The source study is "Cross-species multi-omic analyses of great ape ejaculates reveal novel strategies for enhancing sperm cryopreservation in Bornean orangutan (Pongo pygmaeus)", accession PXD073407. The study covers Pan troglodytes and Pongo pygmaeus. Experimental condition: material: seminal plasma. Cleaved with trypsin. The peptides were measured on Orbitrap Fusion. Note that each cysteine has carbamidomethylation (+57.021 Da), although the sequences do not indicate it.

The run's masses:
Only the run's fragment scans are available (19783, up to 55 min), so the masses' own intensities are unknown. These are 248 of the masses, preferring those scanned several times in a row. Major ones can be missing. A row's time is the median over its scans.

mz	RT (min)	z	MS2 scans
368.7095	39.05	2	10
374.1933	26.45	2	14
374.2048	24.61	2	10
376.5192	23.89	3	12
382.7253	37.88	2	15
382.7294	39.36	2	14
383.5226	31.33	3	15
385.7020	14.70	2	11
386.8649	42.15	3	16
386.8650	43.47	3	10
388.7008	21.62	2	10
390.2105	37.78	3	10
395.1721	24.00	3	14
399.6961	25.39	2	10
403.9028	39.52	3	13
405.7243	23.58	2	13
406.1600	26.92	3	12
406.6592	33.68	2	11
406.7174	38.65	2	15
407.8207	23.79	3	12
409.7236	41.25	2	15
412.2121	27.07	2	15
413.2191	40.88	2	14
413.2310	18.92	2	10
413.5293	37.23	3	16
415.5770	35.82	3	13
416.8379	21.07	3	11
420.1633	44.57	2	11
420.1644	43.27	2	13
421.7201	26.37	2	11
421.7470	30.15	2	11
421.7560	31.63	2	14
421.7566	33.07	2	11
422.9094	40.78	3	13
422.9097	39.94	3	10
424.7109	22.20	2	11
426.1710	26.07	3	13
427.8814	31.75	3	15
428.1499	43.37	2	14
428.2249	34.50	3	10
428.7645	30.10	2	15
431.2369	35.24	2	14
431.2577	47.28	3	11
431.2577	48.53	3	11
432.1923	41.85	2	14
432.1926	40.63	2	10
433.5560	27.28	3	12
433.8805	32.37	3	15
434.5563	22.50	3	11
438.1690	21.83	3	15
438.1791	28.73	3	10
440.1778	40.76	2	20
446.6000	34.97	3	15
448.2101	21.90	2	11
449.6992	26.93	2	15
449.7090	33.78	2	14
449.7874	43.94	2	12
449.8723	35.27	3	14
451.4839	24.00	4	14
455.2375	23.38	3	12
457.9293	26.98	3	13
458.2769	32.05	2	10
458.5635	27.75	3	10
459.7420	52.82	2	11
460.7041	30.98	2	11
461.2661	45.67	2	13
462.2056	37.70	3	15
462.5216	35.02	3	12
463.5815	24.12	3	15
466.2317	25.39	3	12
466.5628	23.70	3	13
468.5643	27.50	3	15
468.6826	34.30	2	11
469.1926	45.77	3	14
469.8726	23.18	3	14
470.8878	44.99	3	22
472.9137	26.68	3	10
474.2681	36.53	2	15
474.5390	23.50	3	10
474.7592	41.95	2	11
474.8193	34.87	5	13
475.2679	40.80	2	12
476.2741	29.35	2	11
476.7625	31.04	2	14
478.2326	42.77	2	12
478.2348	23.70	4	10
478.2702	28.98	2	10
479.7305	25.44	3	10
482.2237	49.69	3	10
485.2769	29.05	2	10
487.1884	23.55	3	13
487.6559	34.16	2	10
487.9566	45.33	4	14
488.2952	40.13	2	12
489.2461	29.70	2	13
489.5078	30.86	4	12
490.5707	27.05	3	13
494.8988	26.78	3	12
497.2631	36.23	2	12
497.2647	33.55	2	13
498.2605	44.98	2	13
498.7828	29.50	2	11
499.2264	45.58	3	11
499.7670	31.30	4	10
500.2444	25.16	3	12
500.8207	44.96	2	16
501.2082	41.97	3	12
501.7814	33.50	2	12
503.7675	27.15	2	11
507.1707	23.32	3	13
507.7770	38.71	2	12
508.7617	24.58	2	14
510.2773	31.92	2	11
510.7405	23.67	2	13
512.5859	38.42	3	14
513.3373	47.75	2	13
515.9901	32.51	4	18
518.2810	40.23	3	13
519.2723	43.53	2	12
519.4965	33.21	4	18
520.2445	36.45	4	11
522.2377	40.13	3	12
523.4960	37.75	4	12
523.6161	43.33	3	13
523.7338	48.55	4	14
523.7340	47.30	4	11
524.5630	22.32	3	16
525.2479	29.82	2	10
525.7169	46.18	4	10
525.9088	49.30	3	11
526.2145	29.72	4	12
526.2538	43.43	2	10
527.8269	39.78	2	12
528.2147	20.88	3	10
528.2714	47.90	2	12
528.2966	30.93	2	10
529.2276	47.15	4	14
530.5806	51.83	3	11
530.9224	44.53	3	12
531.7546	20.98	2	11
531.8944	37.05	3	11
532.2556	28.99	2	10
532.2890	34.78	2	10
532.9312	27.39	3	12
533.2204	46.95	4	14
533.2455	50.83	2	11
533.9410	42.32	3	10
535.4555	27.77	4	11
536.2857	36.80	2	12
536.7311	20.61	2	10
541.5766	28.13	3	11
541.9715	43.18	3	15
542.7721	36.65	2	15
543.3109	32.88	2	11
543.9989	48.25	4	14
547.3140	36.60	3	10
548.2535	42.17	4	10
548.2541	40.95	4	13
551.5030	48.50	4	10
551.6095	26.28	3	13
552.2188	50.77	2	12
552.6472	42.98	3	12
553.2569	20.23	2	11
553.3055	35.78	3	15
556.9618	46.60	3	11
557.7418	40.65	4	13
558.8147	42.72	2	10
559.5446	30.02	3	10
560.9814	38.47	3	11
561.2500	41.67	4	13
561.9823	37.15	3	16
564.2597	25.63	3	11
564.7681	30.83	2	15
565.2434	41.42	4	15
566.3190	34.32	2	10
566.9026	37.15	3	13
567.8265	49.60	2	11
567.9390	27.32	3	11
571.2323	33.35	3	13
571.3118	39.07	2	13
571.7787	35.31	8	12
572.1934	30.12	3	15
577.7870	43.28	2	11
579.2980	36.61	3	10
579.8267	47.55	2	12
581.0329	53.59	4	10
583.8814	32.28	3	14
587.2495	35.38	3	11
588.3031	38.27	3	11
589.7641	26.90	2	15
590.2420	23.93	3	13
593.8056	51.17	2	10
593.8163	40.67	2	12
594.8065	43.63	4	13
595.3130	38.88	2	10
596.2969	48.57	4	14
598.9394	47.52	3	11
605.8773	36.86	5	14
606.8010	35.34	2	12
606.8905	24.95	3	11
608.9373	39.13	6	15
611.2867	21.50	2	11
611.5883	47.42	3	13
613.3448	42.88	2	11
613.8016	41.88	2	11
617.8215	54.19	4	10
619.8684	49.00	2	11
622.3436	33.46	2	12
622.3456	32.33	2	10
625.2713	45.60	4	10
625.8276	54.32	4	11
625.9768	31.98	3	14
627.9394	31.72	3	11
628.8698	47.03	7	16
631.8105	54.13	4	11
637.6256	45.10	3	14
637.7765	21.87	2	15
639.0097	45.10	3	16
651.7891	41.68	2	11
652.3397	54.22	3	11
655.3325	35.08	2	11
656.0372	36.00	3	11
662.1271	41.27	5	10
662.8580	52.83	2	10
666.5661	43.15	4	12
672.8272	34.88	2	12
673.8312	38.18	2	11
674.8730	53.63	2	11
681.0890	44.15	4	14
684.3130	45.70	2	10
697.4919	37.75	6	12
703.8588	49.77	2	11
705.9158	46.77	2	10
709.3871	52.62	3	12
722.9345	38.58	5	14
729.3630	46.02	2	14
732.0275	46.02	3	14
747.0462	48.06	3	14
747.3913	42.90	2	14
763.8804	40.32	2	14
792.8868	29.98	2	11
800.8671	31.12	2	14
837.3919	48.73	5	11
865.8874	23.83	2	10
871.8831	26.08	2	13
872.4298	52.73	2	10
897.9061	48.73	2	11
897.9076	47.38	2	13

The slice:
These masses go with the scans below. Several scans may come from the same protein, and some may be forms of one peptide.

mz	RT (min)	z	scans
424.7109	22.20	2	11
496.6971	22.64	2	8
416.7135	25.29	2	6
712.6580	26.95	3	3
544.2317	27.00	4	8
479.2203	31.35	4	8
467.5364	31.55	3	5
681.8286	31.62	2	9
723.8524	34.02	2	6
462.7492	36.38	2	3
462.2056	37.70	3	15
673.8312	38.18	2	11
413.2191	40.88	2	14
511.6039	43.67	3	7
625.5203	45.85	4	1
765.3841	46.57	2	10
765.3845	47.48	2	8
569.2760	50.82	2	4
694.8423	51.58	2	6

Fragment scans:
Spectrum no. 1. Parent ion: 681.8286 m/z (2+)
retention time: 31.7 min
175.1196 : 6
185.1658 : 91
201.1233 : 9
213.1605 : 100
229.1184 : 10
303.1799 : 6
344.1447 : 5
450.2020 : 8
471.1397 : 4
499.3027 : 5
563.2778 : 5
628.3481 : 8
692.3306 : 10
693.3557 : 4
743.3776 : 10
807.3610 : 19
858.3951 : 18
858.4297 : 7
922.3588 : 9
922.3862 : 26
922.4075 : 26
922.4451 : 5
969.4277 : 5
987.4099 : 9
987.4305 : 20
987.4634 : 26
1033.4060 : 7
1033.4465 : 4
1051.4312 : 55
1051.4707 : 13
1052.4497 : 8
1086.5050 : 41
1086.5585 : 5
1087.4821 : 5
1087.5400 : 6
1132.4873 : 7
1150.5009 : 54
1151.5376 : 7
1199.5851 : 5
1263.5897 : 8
Leading candidate: VLVEDDEIM[+15.9949]QR
Match confidence: 0.99
Other candidates: nothing close
Source protein: PAEP isoform 2 (CK820_G0012048, A0A2J8NA51)
Explained peaks: y1 at 175.1196, a2 at 185.1658, int VE-28 at 201.1233, b2 at 213.1605, int VE at 229.1184, y2 at 303.1799, int VED at 344.1447, y5 at 692.3306, y6 at 807.3610, y7-64 at 858.3951, y7 at 922.3862, y8-64 at 987.4305, y8-18 at 1033.4060, y8 at 1051.4312, y9-64 at 1086.5050, y9-18 at 1132.4873, y9 at 1150.5009, y10-64 at 1199.5851, y10 at 1263.5897

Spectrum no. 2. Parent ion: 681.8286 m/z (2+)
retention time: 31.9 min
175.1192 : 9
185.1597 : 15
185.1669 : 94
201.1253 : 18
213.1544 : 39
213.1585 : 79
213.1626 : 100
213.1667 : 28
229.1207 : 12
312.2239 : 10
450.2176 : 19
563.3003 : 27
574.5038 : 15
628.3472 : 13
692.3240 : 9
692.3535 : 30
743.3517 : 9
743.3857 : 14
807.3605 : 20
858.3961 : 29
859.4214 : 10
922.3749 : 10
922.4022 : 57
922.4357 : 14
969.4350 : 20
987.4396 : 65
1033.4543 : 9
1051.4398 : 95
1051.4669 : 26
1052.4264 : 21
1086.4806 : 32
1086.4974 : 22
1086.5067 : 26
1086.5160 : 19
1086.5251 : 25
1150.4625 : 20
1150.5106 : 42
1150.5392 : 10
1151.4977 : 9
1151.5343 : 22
Same precursor as scan 1 and at about the same time. Shared peaks include that scan's b2, y1, y6, y7, y8 and y9.
Leading candidate: VLVEDDEIM[+15.9949]QR
Match confidence: 0.99
Other candidates: nothing close
Source protein: PAEP isoform 2 (CK820_G0012048, A0A2J8NA51)
Explained peaks: y1 at 175.1192, a2 at 185.1669, b2 at 213.1585, b3 at 312.2239, y3 at 450.2176, y4 at 563.3003, y5-64 at 628.3472, y6 at 807.3605, y7-64 at 858.3961, y7 at 922.4022, y8-64 at 987.4396, y8 at 1051.4398, y9-64 at 1086.5067, y9 at 1150.5106

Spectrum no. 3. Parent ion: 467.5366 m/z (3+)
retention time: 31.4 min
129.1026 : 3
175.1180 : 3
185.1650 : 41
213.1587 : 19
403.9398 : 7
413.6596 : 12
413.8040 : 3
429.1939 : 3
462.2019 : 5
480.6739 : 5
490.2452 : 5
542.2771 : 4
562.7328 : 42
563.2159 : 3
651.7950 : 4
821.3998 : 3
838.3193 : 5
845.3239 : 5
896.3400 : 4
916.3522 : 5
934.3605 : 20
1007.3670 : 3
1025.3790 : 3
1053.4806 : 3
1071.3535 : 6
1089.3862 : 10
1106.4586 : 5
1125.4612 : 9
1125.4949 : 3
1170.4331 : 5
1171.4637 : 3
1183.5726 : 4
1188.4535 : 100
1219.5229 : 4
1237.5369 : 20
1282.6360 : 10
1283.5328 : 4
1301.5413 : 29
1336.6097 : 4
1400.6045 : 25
Against scan 1, the neutral mass is about 37.95 Da heavier. Recurring here: scan 1's b2 and y1. Moved by the same mass: that scan's y6 to 845.3239, y8 to 1089.3862, y9 to 1188.4535, y10 to 1301.5413.
Leading candidate: VLVEDDEIM[+15.9949]QR with a calcium ion in place of two protons (+37.947 Da) (unlocalised)
Match confidence: 0.90
Other candidates: nothing close
Source protein: PAEP isoform 2 (CK820_G0012048, A0A2J8NA51)
Explained peaks: y1 at 175.1180, a2 at 185.1650, b2 at 213.1587, y7^2 at 480.6739, b7 at 838.3193, y6 at 845.3239, y7-64 at 896.3400, y8 at 1089.3862, y9-18 at 1170.4331, y9 at 1188.4535, y10-64 at 1237.5369, y10-18 at 1283.5328, y10 at 1301.5413, p at 1400.6045

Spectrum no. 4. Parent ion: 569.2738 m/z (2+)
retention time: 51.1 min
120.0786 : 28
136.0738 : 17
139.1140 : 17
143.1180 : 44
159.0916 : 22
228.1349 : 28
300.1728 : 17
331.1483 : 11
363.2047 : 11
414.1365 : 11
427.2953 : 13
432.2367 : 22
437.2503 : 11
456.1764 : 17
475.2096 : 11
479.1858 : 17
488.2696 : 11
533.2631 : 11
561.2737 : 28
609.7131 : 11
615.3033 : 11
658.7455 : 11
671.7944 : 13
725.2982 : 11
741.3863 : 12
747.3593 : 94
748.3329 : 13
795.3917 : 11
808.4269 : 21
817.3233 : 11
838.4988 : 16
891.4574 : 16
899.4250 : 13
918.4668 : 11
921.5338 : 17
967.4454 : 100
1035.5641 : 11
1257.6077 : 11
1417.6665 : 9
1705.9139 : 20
Leading candidate: GLGYWEAWR
Match confidence: 0.99
Other candidates: nothing close
Source protein: Sperm acrosome membrane-associated protein 3 (SPACA3, B6VH76)
Explained peaks: Y immonium at 136.0738, a2 at 143.1180, W immonium at 159.0916, b3 at 228.1349, y3 at 432.2367, y4 at 561.2737, y5 at 747.3593, y7 at 967.4454

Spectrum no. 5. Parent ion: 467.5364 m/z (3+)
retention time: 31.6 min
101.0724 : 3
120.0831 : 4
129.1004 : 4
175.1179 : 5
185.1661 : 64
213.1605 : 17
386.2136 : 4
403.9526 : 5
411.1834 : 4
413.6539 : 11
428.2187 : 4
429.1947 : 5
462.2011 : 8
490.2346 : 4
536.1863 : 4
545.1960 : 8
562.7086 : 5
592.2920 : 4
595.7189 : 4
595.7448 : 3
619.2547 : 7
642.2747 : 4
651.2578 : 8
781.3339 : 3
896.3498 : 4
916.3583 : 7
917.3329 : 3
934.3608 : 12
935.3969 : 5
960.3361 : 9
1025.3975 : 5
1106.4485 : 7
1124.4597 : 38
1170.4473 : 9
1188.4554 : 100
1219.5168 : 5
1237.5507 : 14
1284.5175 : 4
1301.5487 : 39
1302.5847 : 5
The same precursor as scan 3 and at about the same time. The peaks in common include scan 3's b2, y1, y9 and y10.
Leading candidate: VLVEDDEIM[+15.9949]QR with a calcium ion in place of two protons (+37.947 Da) (unlocalised)
Match confidence: 0.90
Other candidates: nothing close
Source protein: PAEP isoform 2 (CK820_G0012048, A0A2J8NA51)
Explained peaks: Q immonium at 101.0724, y1 at 175.1179, a2 at 185.1661, b2 at 213.1605, y3-64 at 386.2136, y8-18^2 at 536.1863, y8^2 at 545.1960, y10-18^2 at 642.2747, y7-64 at 896.3498, y7 at 960.3361, y9-64 at 1124.4597, y9-18 at 1170.4473, y9 at 1188.4554, y10-17 at 1284.5175, y10 at 1301.5487

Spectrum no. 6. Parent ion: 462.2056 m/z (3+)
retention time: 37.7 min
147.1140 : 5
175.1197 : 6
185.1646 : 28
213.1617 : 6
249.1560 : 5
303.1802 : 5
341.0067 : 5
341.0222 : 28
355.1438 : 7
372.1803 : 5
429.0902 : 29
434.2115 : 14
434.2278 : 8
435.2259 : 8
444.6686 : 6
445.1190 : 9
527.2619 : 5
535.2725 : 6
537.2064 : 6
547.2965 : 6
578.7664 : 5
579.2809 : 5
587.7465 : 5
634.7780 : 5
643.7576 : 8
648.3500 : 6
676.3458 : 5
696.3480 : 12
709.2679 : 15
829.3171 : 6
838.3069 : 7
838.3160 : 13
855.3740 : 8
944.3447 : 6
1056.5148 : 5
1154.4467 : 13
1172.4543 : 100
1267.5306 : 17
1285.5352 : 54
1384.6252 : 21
Compared with scan 5, the neutral mass is about 15.99 Da lighter. Recurring here: scan 5's b2 and y1. Shifted by that mass, divided by the ion's charge: scan 5's y7 to 944.3447, y8^2 to 537.2064, y9 to 1172.4543, y10 to 1285.5352.
Leading candidate: VLVEDDEIMQR with a calcium ion in place of two protons (+37.947 Da) (unlocalised)
Match confidence: 0.90
Other candidates: nothing close
Source protein: PAEP isoform 2 (CK820_G0012048, A0A2J8NA51)
Explained peaks: y1 at 175.1197, a2 at 185.1646, b2 at 213.1617, y2 at 303.1802, y3 at 434.2115, y8^2 at 537.2064, y4 at 547.2965, y5 at 676.3458, b6 at 709.2679, y6 at 829.3171, b7 at 838.3160, y7 at 944.3447, y9-18 at 1154.4467, y9 at 1172.4543, y10-18 at 1267.5306, y10 at 1285.5352

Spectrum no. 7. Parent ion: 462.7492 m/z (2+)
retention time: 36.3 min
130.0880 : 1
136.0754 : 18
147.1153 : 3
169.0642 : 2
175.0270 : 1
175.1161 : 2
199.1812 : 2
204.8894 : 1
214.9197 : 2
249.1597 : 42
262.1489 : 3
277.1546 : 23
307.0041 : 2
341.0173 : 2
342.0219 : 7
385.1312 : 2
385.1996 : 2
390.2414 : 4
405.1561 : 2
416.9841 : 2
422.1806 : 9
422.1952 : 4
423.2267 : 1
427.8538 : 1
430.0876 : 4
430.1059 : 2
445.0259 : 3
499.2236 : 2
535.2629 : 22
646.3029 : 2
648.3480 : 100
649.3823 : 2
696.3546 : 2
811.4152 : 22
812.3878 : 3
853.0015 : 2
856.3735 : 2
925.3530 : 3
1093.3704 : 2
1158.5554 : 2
Leading candidate: LYLLCSR
Match confidence: 0.99
Other candidates: nothing close
Source protein: RNASE13 isoform 1 (CK820_G0047345, A0A2J8JHX0)
Explained peaks: Y immonium at 136.0754, y1 at 175.1161, a2 at 249.1597, y2 at 262.1489, b2 at 277.1546, b3 at 390.2414, y3-17 at 405.1561, y3 at 422.1806, y4 at 535.2629, y5 at 648.3480, y6 at 811.4152

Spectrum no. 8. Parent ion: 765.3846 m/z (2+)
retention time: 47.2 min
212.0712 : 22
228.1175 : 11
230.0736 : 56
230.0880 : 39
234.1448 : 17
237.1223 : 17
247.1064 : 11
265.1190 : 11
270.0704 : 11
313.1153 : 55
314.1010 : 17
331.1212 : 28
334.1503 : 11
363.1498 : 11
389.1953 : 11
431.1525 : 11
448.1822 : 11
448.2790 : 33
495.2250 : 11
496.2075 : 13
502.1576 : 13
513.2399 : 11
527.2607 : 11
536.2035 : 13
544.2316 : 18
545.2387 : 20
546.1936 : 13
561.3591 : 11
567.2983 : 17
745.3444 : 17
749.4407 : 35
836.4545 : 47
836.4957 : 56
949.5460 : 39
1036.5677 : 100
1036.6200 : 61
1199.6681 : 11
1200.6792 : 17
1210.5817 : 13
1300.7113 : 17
Leading candidate: DNTYSLSSTLTLSK
Match confidence: 0.99
Other candidates: nothing close
Source protein: IGKC isoform 1 (CK820_G0051444, A0A6D2XAM7)
Explained peaks: b2 at 230.0736, y2 at 234.1448, int TY-28 at 237.1223, int TY-18 at 247.1064, int TY at 265.1190, b3-18 at 313.1153, b3-17 at 314.1010, b3 at 331.1212, y4 at 448.2790, y5 at 561.3591, y7 at 749.4407, y9 at 949.5460, y10 at 1036.5677, y11 at 1199.6681, y12 at 1300.7113

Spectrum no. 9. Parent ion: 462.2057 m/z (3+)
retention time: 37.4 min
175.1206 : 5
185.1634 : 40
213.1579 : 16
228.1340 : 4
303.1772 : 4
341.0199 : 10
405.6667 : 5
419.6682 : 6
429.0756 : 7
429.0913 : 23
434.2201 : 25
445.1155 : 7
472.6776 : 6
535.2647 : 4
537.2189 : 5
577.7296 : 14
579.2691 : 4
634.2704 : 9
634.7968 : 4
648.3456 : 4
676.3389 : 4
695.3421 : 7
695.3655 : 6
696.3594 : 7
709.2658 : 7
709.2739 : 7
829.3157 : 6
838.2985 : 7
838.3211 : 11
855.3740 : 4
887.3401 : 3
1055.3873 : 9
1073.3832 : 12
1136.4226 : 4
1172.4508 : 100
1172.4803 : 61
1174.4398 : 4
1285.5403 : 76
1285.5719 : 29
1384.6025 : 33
The same precursor as scan 6 and at about the same time. Recurring here: scan 6's b7, y1, y2, y3, y5, y6, y9 and y10.
Leading candidate: VLVEDDEIMQR plus a calcium ion in place of two protons (+37.947 Da), site not determined
Match confidence: 0.90
Other candidates: nothing close
Source protein: PAEP isoform 2 (CK820_G0012048, A0A2J8NA51)
Explained peaks: y1 at 175.1206, a2 at 185.1634, b2 at 213.1579, y2 at 303.1772, y3 at 434.2201, y7^2 at 472.6776, y9-18^2 at 577.7296, y10-18^2 at 634.2704, y5 at 676.3389, b6 at 709.2739, y6 at 829.3157, b7 at 838.3211, y8-18 at 1055.3873, y8 at 1073.3832, y9 at 1172.4508, y10 at 1285.5403, p at 1384.6025

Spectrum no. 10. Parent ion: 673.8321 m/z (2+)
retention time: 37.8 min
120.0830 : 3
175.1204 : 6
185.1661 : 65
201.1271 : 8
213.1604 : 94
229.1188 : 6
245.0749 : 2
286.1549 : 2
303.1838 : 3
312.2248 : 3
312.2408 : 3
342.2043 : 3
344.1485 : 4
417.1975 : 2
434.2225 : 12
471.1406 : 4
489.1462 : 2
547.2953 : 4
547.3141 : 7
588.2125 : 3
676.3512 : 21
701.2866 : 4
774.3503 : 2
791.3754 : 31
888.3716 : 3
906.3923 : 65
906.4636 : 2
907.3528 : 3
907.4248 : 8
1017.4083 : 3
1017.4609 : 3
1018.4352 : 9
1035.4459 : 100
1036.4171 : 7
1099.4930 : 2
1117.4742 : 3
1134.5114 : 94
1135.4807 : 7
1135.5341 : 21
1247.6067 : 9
Against scan 1, this peptide measures about 15.99 Da lighter. Shared peaks include scan 1's b2 and y1. Moved by the same mass: that scan's y5 to 676.3512, y6 to 791.3754, y7 to 906.3923, y8 to 1035.4459, y9 to 1134.5114.
Leading candidate: VLVEDDEIMQR
Match confidence: 0.99
Other candidates: nothing close
Source protein: PAEP isoform 2 (CK820_G0012048, A0A2J8NA51)
Explained peaks: y1 at 175.1204, a2 at 185.1661, b2 at 213.1604, int VE at 229.1188, y2-17 at 286.1549, b3 at 312.2248, int LVE at 342.2043, int VED at 344.1485, y3-17 at 417.1975, y3 at 434.2225, int EDDE at 489.1462, y4 at 547.2953, y5 at 676.3512, y6-17 at 774.3503, y6 at 791.3754, y7-18 at 888.3716, y7 at 906.3923, y8 at 1035.4459, y9-17 at 1117.4742, y9 at 1134.5114, y10 at 1247.6067

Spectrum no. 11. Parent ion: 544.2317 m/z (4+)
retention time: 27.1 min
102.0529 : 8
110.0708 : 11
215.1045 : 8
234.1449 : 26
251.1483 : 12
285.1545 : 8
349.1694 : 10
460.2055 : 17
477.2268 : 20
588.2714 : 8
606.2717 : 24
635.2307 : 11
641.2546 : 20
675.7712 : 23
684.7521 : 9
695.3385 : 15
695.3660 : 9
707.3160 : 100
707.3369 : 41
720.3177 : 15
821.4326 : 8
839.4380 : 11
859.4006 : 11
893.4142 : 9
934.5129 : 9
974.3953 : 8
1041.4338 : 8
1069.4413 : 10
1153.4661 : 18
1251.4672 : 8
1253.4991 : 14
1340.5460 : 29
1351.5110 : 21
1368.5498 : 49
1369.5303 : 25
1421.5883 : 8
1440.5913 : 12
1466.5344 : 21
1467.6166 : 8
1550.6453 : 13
Leading candidate: VDNALQSGNSQESVTEQDSK with a calcium ion in place of two protons (+37.947 Da); the site is not settled
Match confidence: 0.40
Other candidates: nothing close
Source protein: IGKC isoform 1 (CK820_G0051444, A0A6D2XAM7), if the peptide is right
Explained peaks: y2 at 234.1449, y3 at 349.1694, y4-17 at 460.2055, y4 at 477.2268, y5-18 at 588.2714, y5 at 606.2717, y6 at 707.3160, y8 at 893.4142, b13-17 at 1351.5110, b13 at 1368.5498, b14 at 1467.6166, b15-18 at 1550.6453

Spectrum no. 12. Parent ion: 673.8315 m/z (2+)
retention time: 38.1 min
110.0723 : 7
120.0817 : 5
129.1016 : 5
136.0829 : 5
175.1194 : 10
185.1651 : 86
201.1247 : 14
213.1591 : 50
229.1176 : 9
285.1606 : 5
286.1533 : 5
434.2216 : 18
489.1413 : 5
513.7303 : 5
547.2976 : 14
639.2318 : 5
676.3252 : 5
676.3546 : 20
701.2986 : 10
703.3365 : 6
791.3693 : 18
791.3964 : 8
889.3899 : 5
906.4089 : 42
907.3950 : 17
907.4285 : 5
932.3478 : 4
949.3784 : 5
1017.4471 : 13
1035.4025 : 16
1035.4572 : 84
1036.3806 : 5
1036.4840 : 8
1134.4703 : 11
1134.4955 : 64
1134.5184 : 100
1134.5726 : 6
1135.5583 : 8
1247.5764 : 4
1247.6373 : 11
The same precursor as scan 10 and at about the same time. Recurring here: scan 10's y1, y3, y4, y5, y6, y7, y8 and y9.
Leading candidate: VLVEDDEIMQR
Match confidence: 0.99
Other candidates: nothing close
Source protein: PAEP isoform 2 (CK820_G0012048, A0A2J8NA51)
Explained peaks: y1 at 175.1194, a2 at 185.1651, int VE-28 at 201.1247, b2 at 213.1591, int VE at 229.1176, y2-17 at 286.1533, y3 at 434.2216, y4 at 547.2976, y5 at 676.3546, y6 at 791.3693, y7-17 at 889.3899, y7 at 906.4089, y8-18 at 1017.4471, y8 at 1035.4572, y9 at 1134.5184, y10 at 1247.5764

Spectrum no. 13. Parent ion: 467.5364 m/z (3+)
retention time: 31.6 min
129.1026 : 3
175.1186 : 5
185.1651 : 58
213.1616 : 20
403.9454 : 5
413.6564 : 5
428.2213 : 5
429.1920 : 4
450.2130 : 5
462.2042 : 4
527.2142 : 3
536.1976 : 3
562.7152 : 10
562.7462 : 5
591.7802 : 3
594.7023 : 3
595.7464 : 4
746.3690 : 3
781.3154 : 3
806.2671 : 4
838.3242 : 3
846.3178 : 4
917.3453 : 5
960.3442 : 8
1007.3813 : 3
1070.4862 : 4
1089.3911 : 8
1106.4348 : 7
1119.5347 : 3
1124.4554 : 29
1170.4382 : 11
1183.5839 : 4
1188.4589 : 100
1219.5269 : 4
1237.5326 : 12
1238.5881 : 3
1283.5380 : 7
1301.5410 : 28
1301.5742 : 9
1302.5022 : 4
Same precursor as scan 5 and at about the same time. A modification may sit on another residue here, which would move the fragments between the two sites. The peaks in common include scan 5's b2, y1, y7, y9 and y10.
Leading candidate: VLVEDDEIM[+15.9949]QR with a calcium ion in place of two protons (+37.947 Da) (unlocalised)
Match confidence: 0.90
Other candidates: nothing close
Source protein: PAEP isoform 2 (CK820_G0012048, A0A2J8NA51)
Explained peaks: y1 at 175.1186, a2 at 185.1651, b2 at 213.1616, y3 at 450.2130, y8-18^2 at 536.1976, y6-64 at 781.3154, b7 at 838.3242, y7 at 960.3442, y8 at 1089.3911, y9-64 at 1124.4554, y9-18 at 1170.4382, y9 at 1188.4589, y10-18 at 1283.5380, y10 at 1301.5410

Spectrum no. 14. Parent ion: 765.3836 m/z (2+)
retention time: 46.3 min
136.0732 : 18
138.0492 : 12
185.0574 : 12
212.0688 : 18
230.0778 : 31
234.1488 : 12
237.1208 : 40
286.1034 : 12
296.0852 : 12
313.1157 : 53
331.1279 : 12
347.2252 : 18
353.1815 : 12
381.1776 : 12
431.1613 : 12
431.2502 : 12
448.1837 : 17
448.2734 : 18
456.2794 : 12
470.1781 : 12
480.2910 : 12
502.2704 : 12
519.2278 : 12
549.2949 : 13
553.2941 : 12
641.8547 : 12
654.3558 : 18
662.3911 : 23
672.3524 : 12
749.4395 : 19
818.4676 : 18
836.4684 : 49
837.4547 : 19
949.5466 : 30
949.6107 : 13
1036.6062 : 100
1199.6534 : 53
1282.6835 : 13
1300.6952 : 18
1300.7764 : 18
Same precursor as scan 8. The peaks in common include that scan's b2, b3, y2, y4, y7, y9, y11 and y12.
Leading candidate: DNTYSLSSTLTLSK
Match confidence: 0.99
Other candidates: nothing close
Source protein: IGKC isoform 1 (CK820_G0051444, A0A6D2XAM7)
Explained peaks: Y immonium at 136.0732, b2-18 at 212.0688, b2 at 230.0778, y2 at 234.1488, b3-18 at 313.1157, b3 at 331.1279, y3 at 347.2252, y4-17 at 431.2502, y4 at 448.2734, y12-18^2 at 641.8547, y7 at 749.4395, y8-18 at 818.4676, y8 at 836.4684, y9 at 949.5466, y10 at 1036.6062, y11 at 1199.6534, y12-18 at 1282.6835, y12 at 1300.6952

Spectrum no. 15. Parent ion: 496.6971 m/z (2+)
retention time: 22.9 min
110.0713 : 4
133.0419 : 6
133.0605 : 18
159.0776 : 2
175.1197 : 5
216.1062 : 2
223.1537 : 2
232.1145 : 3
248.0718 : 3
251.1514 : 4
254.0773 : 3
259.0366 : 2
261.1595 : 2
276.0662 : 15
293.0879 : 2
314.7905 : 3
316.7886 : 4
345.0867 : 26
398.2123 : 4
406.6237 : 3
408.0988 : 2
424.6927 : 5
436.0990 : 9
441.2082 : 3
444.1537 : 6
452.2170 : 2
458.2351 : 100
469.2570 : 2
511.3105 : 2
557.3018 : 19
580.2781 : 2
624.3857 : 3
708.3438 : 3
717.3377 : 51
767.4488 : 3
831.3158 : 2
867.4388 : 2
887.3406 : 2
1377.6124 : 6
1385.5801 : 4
Leading candidate: DCCVPADR
Match confidence: 0.99
Other candidates: nothing close
Source protein: Beta-defensin 126 (DEFB126, Q30KK2)
Explained peaks: C(cam) immonium at 133.0419, y1 at 175.1197, a2 at 248.0718, b2 at 276.0662, a3 at 408.0988, b3 at 436.0990, y4-17 at 441.2082, y4 at 458.2351, y5 at 557.3018, y6 at 717.3377

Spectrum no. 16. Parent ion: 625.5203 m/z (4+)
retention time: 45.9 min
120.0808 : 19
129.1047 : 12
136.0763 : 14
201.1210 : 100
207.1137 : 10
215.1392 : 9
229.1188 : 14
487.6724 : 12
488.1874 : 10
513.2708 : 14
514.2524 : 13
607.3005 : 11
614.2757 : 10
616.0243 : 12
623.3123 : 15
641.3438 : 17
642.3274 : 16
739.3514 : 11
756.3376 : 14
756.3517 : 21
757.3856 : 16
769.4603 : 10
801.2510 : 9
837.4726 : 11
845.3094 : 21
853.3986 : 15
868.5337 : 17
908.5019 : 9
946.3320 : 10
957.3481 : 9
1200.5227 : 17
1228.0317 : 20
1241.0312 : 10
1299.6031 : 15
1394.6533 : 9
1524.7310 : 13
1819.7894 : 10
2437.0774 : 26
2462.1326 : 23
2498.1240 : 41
Leading candidate: unidentified

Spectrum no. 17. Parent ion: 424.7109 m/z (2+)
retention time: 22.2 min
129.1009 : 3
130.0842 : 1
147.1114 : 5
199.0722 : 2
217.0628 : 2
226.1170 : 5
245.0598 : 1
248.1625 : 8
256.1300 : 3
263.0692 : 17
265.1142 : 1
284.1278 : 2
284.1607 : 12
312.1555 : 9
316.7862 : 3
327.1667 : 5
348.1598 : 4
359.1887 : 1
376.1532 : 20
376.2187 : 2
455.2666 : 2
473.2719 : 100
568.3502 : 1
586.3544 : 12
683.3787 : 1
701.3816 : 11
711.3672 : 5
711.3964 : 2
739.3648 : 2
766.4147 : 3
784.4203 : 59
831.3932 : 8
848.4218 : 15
Leading candidate: M[+15.9949]DIPQTK
Match confidence: 0.99
Other candidates: nothing close
Source protein: PAEP isoform 2 (CK820_G0012048, A0A2J8NA51)
Explained peaks: y1-18 at 129.1009, y1-17 at 130.0842, y1 at 147.1114, b2-64 at 199.0722, int PQ at 226.1170, b2-18 at 245.0598, y2 at 248.1625, b2 at 263.0692, b3-64 at 312.1555, int PQT at 327.1667, a3 at 348.1598, y3-17 at 359.1887, b3 at 376.1532, y3 at 376.2187, y4 at 473.2719, y5-18 at 568.3502, y5 at 586.3544, y6 at 701.3816, p at 848.4218

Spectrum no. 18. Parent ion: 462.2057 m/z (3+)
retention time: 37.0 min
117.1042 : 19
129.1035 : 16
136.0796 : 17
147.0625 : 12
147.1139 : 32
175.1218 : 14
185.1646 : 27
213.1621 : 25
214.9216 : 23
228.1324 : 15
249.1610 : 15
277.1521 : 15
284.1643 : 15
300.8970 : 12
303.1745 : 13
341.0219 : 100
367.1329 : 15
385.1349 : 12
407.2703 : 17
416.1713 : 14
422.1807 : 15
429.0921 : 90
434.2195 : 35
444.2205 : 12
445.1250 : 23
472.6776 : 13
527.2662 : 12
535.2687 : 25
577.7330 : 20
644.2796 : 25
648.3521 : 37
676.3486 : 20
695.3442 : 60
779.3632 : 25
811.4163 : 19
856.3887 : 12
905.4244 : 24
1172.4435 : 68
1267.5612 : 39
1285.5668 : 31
The same precursor as scan 9 and at about the same time. A modification may sit on another residue here, which would move the fragments between the two sites. Shared peaks include that scan's b2, y1, y2, y3, y5, y7^2 and y9.
Leading candidate: VLVEDDEIMQR, carrying a calcium ion in place of two protons (+37.947 Da) at an undetermined site
Match confidence: 0.90
Other candidates: nothing close
Source protein: PAEP isoform 2 (CK820_G0012048, A0A2J8NA51)
Explained peaks: y1 at 175.1218, a2 at 185.1646, b2 at 213.1621, y2 at 303.1745, y3 at 434.2195, y7^2 at 472.6776, y9-18^2 at 577.7330, y5 at 676.3486, y9 at 1172.4435

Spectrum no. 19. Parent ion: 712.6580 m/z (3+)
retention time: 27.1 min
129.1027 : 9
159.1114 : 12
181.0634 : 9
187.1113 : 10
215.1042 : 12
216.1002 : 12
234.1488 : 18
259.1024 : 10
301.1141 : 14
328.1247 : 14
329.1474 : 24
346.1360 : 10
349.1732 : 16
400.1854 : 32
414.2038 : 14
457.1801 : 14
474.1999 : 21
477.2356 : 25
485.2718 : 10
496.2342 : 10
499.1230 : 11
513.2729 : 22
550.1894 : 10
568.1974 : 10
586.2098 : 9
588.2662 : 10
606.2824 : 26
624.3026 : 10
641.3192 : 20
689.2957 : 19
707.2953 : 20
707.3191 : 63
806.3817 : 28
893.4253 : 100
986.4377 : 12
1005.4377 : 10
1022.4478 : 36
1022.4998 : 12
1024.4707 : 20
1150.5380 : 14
Leading candidate: VDNALQSGNSQESVTEQDSK
Match confidence: 0.99
Other candidates: nothing close
Source protein: IGKC isoform 1 (CK820_G0051444, A0A6D2XAM7)
Explained peaks: y1-18 at 129.1027, a2 at 187.1113, b2 at 215.1042, int QS at 216.1002, y2 at 234.1488, int DNA at 301.1141, b3 at 329.1474, int SGNS at 346.1360, y3 at 349.1732, b4 at 400.1854, int DNAL at 414.2038, y4 at 477.2356, a5 at 485.2718, b5-17 at 496.2342, b5 at 513.2729, y5-18 at 588.2662, y5 at 606.2824, b6-17 at 624.3026, b6 at 641.3192, y6 at 707.3191, y7 at 806.3817, y8 at 893.4253, b10 at 986.4377, y9-17 at 1005.4377, y9 at 1022.4478, y10 at 1150.5380

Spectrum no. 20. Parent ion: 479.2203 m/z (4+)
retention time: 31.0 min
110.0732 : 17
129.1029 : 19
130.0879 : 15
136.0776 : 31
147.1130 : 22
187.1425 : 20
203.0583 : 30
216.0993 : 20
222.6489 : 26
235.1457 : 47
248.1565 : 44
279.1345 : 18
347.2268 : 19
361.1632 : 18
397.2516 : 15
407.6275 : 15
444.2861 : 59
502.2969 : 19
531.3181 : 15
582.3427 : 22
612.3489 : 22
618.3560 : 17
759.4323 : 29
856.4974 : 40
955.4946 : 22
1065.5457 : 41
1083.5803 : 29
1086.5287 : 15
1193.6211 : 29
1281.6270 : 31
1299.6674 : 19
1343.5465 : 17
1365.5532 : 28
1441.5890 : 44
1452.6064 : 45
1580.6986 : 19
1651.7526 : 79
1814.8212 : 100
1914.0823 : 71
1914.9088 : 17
Leading candidate: VYACEVTHQGLSSPVTK plus a calcium ion in place of two protons (+37.947 Da), site not determined
Match confidence: 0.90
Other candidates: nothing close
Source protein: IGKC isoform 1 (CK820_G0051444, A0A6D2XAM7)
Explained peaks: H immonium at 110.0732, y1-18 at 129.1029, y1-17 at 130.0879, Y immonium at 136.0776, y1 at 147.1130, y4^2 at 222.6489, a2 at 235.1457, y2 at 248.1565, y3 at 347.2268, y4 at 444.2861, y5 at 531.3181, y6 at 618.3560, b12-18 at 1365.5532, b13-18 at 1452.6064, y14 at 1580.6986, y15 at 1651.7526, y16 at 1814.8212

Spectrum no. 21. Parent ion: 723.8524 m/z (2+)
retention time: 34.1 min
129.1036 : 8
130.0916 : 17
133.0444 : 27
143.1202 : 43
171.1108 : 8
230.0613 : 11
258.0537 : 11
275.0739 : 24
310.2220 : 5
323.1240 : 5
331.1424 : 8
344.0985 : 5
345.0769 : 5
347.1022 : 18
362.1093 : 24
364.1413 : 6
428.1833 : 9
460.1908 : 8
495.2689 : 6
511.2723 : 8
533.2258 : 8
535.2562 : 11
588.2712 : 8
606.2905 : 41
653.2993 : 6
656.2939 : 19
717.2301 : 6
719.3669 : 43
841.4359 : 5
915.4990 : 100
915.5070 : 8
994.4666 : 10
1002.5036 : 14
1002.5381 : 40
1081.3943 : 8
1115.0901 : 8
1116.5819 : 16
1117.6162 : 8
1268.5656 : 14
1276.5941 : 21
Leading candidate: AVCNSPVIACDLK
Match confidence: 0.99
Other candidates: nothing close
Source protein: Inactive ribonuclease-like protein 10 (CK820_G0047310, A0A2J8JHN3)
Explained peaks: y1-18 at 129.1036, C(cam) immonium at 133.0444, a2 at 143.1202, b2 at 171.1108, b3 at 331.1424, int ACD at 347.1022, y4 at 535.2562, y5-18 at 588.2712, y5 at 606.2905, y6 at 719.3669, b8 at 841.4359, y8 at 915.4990, y9 at 1002.5381, y10 at 1116.5819, y11 at 1276.5941

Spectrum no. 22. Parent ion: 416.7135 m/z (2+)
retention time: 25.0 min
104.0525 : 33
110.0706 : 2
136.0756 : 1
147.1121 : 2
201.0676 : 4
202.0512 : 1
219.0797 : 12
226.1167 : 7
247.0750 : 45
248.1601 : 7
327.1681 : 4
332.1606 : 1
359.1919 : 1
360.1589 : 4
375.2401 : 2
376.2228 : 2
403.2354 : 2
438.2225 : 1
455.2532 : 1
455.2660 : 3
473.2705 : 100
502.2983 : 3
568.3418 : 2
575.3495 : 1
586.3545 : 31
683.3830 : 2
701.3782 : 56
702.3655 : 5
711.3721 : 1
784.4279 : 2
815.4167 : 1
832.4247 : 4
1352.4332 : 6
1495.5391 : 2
Relative to scan 17, the neutral mass is about 15.99 Da lighter. Shared peaks include that scan's y1, y2, y3, y4, y5 and y6. Shifted by that mass: scan 17's b2 to 247.0750, b3 to 360.1589.
Leading candidate: MDIPQTK
Match confidence: 0.99
Other candidates: nothing close
Source protein: PAEP isoform 2 (CK820_G0012048, A0A2J8NA51)
Explained peaks: M immonium at 104.0525, y1 at 147.1121, a2 at 219.0797, int PQ at 226.1167, b2 at 247.0750, y2 at 248.1601, int PQT at 327.1681, a3 at 332.1606, y3-17 at 359.1919, b3 at 360.1589, y3 at 376.2228, y4-18 at 455.2660, y4 at 473.2705, y5-18 at 568.3418, y5 at 586.3545, y6 at 701.3782, p at 832.4247

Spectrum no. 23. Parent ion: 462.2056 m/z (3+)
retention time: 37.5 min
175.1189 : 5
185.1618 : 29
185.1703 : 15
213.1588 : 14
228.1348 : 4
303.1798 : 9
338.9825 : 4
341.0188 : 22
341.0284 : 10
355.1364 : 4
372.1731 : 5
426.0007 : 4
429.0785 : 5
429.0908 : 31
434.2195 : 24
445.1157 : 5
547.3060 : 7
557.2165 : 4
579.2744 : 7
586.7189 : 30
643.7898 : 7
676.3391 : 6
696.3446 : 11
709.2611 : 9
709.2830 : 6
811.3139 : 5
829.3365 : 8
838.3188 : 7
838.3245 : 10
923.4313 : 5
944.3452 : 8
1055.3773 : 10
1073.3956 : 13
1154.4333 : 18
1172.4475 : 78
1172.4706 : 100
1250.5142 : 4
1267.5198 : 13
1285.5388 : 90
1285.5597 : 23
The same precursor as scan 6 and at about the same time. A modification may sit on another residue here, which would move the fragments between the two sites. Shared peaks include that scan's y1, y2, y3, y4, y5, y7, y9 and y10.
Leading candidate: VLVEDDEIMQR, carrying a calcium ion in place of two protons (+37.947 Da) at an undetermined site
Match confidence: 0.90
Other candidates: nothing close
Source protein: PAEP isoform 2 (CK820_G0012048, A0A2J8NA51)
Explained peaks: y1 at 175.1189, a2 at 185.1618, b2 at 213.1588, y2 at 303.1798, y3 at 434.2195, y4 at 547.3060, y5 at 676.3391, b6 at 709.2611, b7 at 838.3188, y7 at 944.3452, y8-18 at 1055.3773, y8 at 1073.3956, y9-18 at 1154.4333, y9 at 1172.4475, y10-18 at 1267.5198, y10 at 1285.5388

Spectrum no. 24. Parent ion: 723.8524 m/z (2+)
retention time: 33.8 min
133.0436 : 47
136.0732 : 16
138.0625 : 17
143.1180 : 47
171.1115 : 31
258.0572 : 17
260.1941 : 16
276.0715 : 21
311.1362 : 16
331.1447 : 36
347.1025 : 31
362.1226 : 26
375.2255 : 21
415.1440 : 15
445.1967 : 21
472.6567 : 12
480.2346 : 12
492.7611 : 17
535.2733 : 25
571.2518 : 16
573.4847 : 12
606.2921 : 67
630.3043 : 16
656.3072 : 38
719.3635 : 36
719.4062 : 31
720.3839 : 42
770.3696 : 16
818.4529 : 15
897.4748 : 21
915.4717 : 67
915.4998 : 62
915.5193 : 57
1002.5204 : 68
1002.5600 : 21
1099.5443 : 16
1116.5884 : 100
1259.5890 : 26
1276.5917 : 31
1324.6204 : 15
Same precursor as scan 21 and at about the same time. Recurring here: that scan's b2, b3, y5, y6, y8, y9, y10 and y11.
Leading candidate: AVCNSPVIACDLK
Match confidence: 0.99
Other candidates: nothing close
Source protein: Inactive ribonuclease-like protein 10 (CK820_G0047310, A0A2J8JHN3)
Explained peaks: C(cam) immonium at 133.0436, a2 at 143.1180, b2 at 171.1115, y2 at 260.1941, b3 at 331.1447, int ACD at 347.1025, y3 at 375.2255, y9-18^2 at 492.7611, y5 at 606.2921, int PVIACD at 656.3072, y6 at 719.3635, y7 at 818.4529, y8-18 at 897.4748, y8 at 915.4998, y9 at 1002.5204, y10-17 at 1099.5443, y10 at 1116.5884, y11-17 at 1259.5890, y11 at 1276.5917

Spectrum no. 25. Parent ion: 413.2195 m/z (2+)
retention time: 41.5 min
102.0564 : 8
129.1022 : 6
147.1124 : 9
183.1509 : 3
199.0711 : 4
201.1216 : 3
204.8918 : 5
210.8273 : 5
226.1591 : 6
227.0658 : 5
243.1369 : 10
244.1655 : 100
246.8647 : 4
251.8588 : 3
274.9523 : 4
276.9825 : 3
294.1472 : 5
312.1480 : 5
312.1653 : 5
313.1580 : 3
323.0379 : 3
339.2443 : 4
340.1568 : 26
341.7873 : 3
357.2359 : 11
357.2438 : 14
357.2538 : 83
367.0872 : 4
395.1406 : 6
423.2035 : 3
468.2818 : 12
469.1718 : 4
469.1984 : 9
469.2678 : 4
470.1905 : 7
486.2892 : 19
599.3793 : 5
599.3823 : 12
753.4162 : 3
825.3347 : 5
Leading candidate: [-17.0265]-QDLELPK
Match confidence: 0.99
Other candidates: nothing close
Source protein: PAEP isoform 2 (CK820_G0012048, A0A2J8NA51)
Explained peaks: E immonium at 102.0564, y1-18 at 129.1022, y1 at 147.1124, a2 at 199.0711, b2 at 227.0658, int LE at 243.1369, y2 at 244.1655, b3 at 340.1568, y3 at 357.2538, y4-18 at 468.2818, b4 at 469.1984, y4-17 at 469.2678, y4 at 486.2892, y5 at 599.3793

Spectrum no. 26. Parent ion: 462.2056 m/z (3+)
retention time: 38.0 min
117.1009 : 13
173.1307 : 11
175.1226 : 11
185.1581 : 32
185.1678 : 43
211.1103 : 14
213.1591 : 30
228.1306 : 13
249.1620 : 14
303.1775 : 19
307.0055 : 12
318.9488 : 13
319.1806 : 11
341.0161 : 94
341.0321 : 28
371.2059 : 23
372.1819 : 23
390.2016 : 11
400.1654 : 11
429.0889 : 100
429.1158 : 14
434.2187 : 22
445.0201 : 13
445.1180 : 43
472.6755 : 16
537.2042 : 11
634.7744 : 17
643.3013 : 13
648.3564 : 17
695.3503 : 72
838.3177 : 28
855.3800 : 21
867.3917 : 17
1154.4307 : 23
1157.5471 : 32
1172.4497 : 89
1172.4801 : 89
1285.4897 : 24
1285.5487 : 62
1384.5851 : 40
Same precursor as scan 6 and at about the same time. A modification may sit on another residue here, which would move the fragments between the two sites. Recurring here: that scan's b2, b7, y2, y3, y8^2, y9 and y10.
Leading candidate: VLVEDDEIMQR with a calcium ion in place of two protons (+37.947 Da); the site is not settled
Match confidence: 0.90
Other candidates: nothing close
Source protein: PAEP isoform 2 (CK820_G0012048, A0A2J8NA51)
Explained peaks: a2 at 185.1678, b2 at 213.1591, y2 at 303.1775, y3 at 434.2187, y7^2 at 472.6755, y8^2 at 537.2042, b7 at 838.3177, y9-18 at 1154.4307, y9 at 1172.4497, y10 at 1285.5487

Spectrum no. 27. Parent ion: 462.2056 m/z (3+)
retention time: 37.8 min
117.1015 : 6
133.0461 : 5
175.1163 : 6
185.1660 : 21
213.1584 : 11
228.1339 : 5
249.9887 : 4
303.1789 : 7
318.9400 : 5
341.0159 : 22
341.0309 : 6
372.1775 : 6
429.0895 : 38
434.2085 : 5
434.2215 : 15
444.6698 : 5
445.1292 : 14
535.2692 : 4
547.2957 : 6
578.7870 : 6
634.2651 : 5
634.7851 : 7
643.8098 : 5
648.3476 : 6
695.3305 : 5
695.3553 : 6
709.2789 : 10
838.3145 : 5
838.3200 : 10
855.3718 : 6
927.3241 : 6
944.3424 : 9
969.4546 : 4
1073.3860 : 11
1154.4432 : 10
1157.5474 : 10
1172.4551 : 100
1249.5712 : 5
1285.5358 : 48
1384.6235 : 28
The same precursor as scan 6 and at about the same time. A modification may sit on another residue here, which would move the fragments between the two sites. Shared peaks include scan 6's b7, y1, y2, y3, y4, y7, y9 and y10.
Leading candidate: VLVEDDEIMQR, carrying a calcium ion in place of two protons (+37.947 Da) at an undetermined site
Match confidence: 0.90
Other candidates: nothing close
Source protein: PAEP isoform 2 (CK820_G0012048, A0A2J8NA51)
Explained peaks: y1 at 175.1163, a2 at 185.1660, b2 at 213.1584, y2 at 303.1789, y3 at 434.2215, y4 at 547.2957, y10-18^2 at 634.2651, b7 at 838.3145, y7-17 at 927.3241, y7 at 944.3424, y8 at 1073.3860, y9-18 at 1154.4432, y9 at 1172.4551, y10 at 1285.5358

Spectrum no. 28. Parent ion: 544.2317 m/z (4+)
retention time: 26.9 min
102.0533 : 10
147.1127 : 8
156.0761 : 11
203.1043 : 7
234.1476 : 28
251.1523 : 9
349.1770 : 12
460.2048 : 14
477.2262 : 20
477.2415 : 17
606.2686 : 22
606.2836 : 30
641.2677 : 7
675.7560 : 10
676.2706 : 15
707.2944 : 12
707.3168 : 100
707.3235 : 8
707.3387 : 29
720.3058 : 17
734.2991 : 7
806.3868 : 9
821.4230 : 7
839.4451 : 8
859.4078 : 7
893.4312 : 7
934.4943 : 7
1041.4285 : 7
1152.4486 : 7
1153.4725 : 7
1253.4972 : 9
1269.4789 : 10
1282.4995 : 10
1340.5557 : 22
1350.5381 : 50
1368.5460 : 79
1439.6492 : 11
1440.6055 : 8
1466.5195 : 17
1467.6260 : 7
Leading candidate: VDNALQSGNSQESVTEQDSK with a calcium ion in place of two protons (+37.947 Da) (unlocalised)
Match confidence: 0.40
Other candidates: nothing close
Source protein: IGKC isoform 1 (CK820_G0051444, A0A6D2XAM7), if the peptide is right
Explained peaks: y1 at 147.1127, y2 at 234.1476, y3 at 349.1770, y4-17 at 460.2048, y4 at 477.2262, y5 at 606.2686, y6 at 707.3235, y7 at 806.3868, y8 at 893.4312, a13 at 1340.5557, b13-18 at 1350.5381, b13 at 1368.5460, b14 at 1467.6260

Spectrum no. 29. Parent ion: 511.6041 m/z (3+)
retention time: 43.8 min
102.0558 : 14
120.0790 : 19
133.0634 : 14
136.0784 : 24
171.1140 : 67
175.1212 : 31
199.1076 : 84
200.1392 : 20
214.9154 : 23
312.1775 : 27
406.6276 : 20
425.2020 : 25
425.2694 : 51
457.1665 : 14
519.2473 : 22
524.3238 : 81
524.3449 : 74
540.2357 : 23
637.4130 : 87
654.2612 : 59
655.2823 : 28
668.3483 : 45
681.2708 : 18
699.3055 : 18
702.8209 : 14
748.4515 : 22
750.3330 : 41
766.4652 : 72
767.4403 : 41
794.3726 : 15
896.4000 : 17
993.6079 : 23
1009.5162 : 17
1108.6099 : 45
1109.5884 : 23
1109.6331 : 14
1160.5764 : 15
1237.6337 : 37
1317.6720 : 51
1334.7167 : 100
Leading candidate: PTPEDNLEIVLHR
Match confidence: 0.99
Other candidates: nothing close
Source protein: PAEP isoform 2 (CK820_G0012048, A0A2J8NA51)
Explained peaks: E immonium at 102.0558, a2 at 171.1140, y1 at 175.1212, b2 at 199.1076, y2 at 312.1775, b4 at 425.2020, y3 at 425.2694, y4 at 524.3238, b5 at 540.2357, y5 at 637.4130, b6 at 654.2612, y6-18 at 748.4515, b7-17 at 750.3330, y6 at 766.4652, b8 at 896.4000, y9 at 1108.6099, y10 at 1237.6337, y11-17 at 1317.6720, y11 at 1334.7167

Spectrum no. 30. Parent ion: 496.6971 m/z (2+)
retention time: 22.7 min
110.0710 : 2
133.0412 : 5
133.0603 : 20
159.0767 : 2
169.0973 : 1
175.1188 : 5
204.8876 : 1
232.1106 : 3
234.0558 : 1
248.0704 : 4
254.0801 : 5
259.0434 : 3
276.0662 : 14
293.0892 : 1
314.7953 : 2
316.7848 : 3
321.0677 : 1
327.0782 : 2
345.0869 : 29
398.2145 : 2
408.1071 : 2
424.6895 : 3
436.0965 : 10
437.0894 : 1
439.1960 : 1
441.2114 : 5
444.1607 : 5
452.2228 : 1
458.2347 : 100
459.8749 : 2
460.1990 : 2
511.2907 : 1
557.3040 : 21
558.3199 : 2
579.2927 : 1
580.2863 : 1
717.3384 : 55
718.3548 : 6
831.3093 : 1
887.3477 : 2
Same precursor as scan 15 and at about the same time. The peaks in common include that scan's b2, b3, y1, y4, y5 and y6.
Leading candidate: DCCVPADR
Match confidence: 0.98
Other candidates: nothing close
Source protein: Beta-defensin 126 (DEFB126, Q30KK2)
Explained peaks: int PA at 169.0973, y1 at 175.1188, a2 at 248.0704, b2 at 276.0662, int CC at 321.0677, a3 at 408.1071, b3 at 436.0965, y4-17 at 441.2114, y4 at 458.2347, y5 at 557.3040, y6 at 717.3384

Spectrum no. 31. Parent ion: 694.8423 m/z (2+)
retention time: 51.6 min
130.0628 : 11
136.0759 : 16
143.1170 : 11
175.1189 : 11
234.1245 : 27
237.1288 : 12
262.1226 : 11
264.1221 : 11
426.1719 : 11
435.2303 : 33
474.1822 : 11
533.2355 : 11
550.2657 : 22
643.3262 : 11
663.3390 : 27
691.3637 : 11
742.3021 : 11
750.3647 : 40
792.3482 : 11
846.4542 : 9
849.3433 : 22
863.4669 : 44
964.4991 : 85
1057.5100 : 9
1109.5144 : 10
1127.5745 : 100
Leading candidate: NFYTLSIDYPR
Match confidence: 0.99
Other candidates: nothing close
Source protein: RNASE13 isoform 1 (CK820_G0047345, A0A2J8JHX0)
Explained peaks: Y immonium at 136.0759, y1 at 175.1189, a2 at 234.1245, b2 at 262.1226, y3 at 435.2303, y4-17 at 533.2355, y4 at 550.2657, y5 at 663.3390, y6 at 750.3647, y7 at 863.4669, y8 at 964.4991, y9 at 1127.5745

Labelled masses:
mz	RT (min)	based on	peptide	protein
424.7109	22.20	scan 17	M[+15.9949]DIPQTK	PAEP isoform 2 (A0A2J8NA51)
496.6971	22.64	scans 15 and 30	DCCVPADR	DEFB126
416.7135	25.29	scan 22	MDIPQTK	PAEP isoform 2 (A0A2J8NA51)
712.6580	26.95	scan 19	VDNALQSGNSQESVTEQDSK	IGKC isoform 1 (A0A6D2XAM7)
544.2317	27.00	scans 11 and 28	VDNALQSGNSQESVTEQDSK with a calcium ion in place of two protons (+37.947 Da) (unlocalised) (only a guess)	IGKC isoform 1 (A0A6D2XAM7), if the peptide is right
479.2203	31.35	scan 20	VYACEVTHQGLSSPVTK with a calcium ion in place of two protons (+37.947 Da) (unlocalised)	IGKC isoform 1 (A0A6D2XAM7)
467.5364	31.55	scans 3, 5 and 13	VLVEDDEIM[+15.9949]QR with a calcium ion in place of two protons (+37.947 Da); the site is not settled	PAEP isoform 2 (A0A2J8NA51)
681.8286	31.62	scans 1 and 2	VLVEDDEIM[+15.9949]QR	PAEP isoform 2 (A0A2J8NA51)
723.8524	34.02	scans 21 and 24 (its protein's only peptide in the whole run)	AVCNSPVIACDLK	Inactive ribonuclease-like protein 10 (A0A2J8JHN3) (rests on one peptide)
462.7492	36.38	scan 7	LYLLCSR	RNASE13 isoform 1 (A0A2J8JHX0)
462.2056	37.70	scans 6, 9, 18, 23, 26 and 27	VLVEDDEIMQR with a calcium ion in place of two protons (+37.947 Da); the site is not settled	PAEP isoform 2 (A0A2J8NA51)
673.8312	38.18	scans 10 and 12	VLVEDDEIMQR	PAEP isoform 2 (A0A2J8NA51)
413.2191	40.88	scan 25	[-17.0265]-QDLELPK	PAEP isoform 2 (A0A2J8NA51)
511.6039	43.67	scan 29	PTPEDNLEIVLHR	PAEP isoform 2 (A0A2J8NA51)
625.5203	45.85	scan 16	not assigned	-
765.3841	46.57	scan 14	DNTYSLSSTLTLSK	IGKC isoform 1 (A0A6D2XAM7)
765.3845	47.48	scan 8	DNTYSLSSTLTLSK	IGKC isoform 1 (A0A6D2XAM7)
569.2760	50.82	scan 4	GLGYWEAWR	SPACA3
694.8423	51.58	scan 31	NFYTLSIDYPR	RNASE13 isoform 1 (A0A2J8JHX0)

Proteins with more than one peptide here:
- Scans 1, 2, 3, 5, 6, 9, 10, 12, 13, 17, 18, 22, 23, 25, 26, 27 and 29: 4 peptides of PAEP isoform 2 (CK820_G0012048, A0A2J8NA51). These scans cover residues 4-17, 29-41 and 93-103 of its 130 residues.
- Scans 7 and 31: 2 peptides of RNASE13 isoform 1 (CK820_G0047345, A0A2J8JHX0). These scans cover residues 31-41 and 134-140 of its 156 residues.
- Scans 8, 14, 19 and 20: 3 peptides of IGKC isoform 1 (CK820_G0051444, A0A6D2XAM7). These scans cover residues 42-75 and 83-99 of its 106 residues. Scans 11 and 28 may belong here too.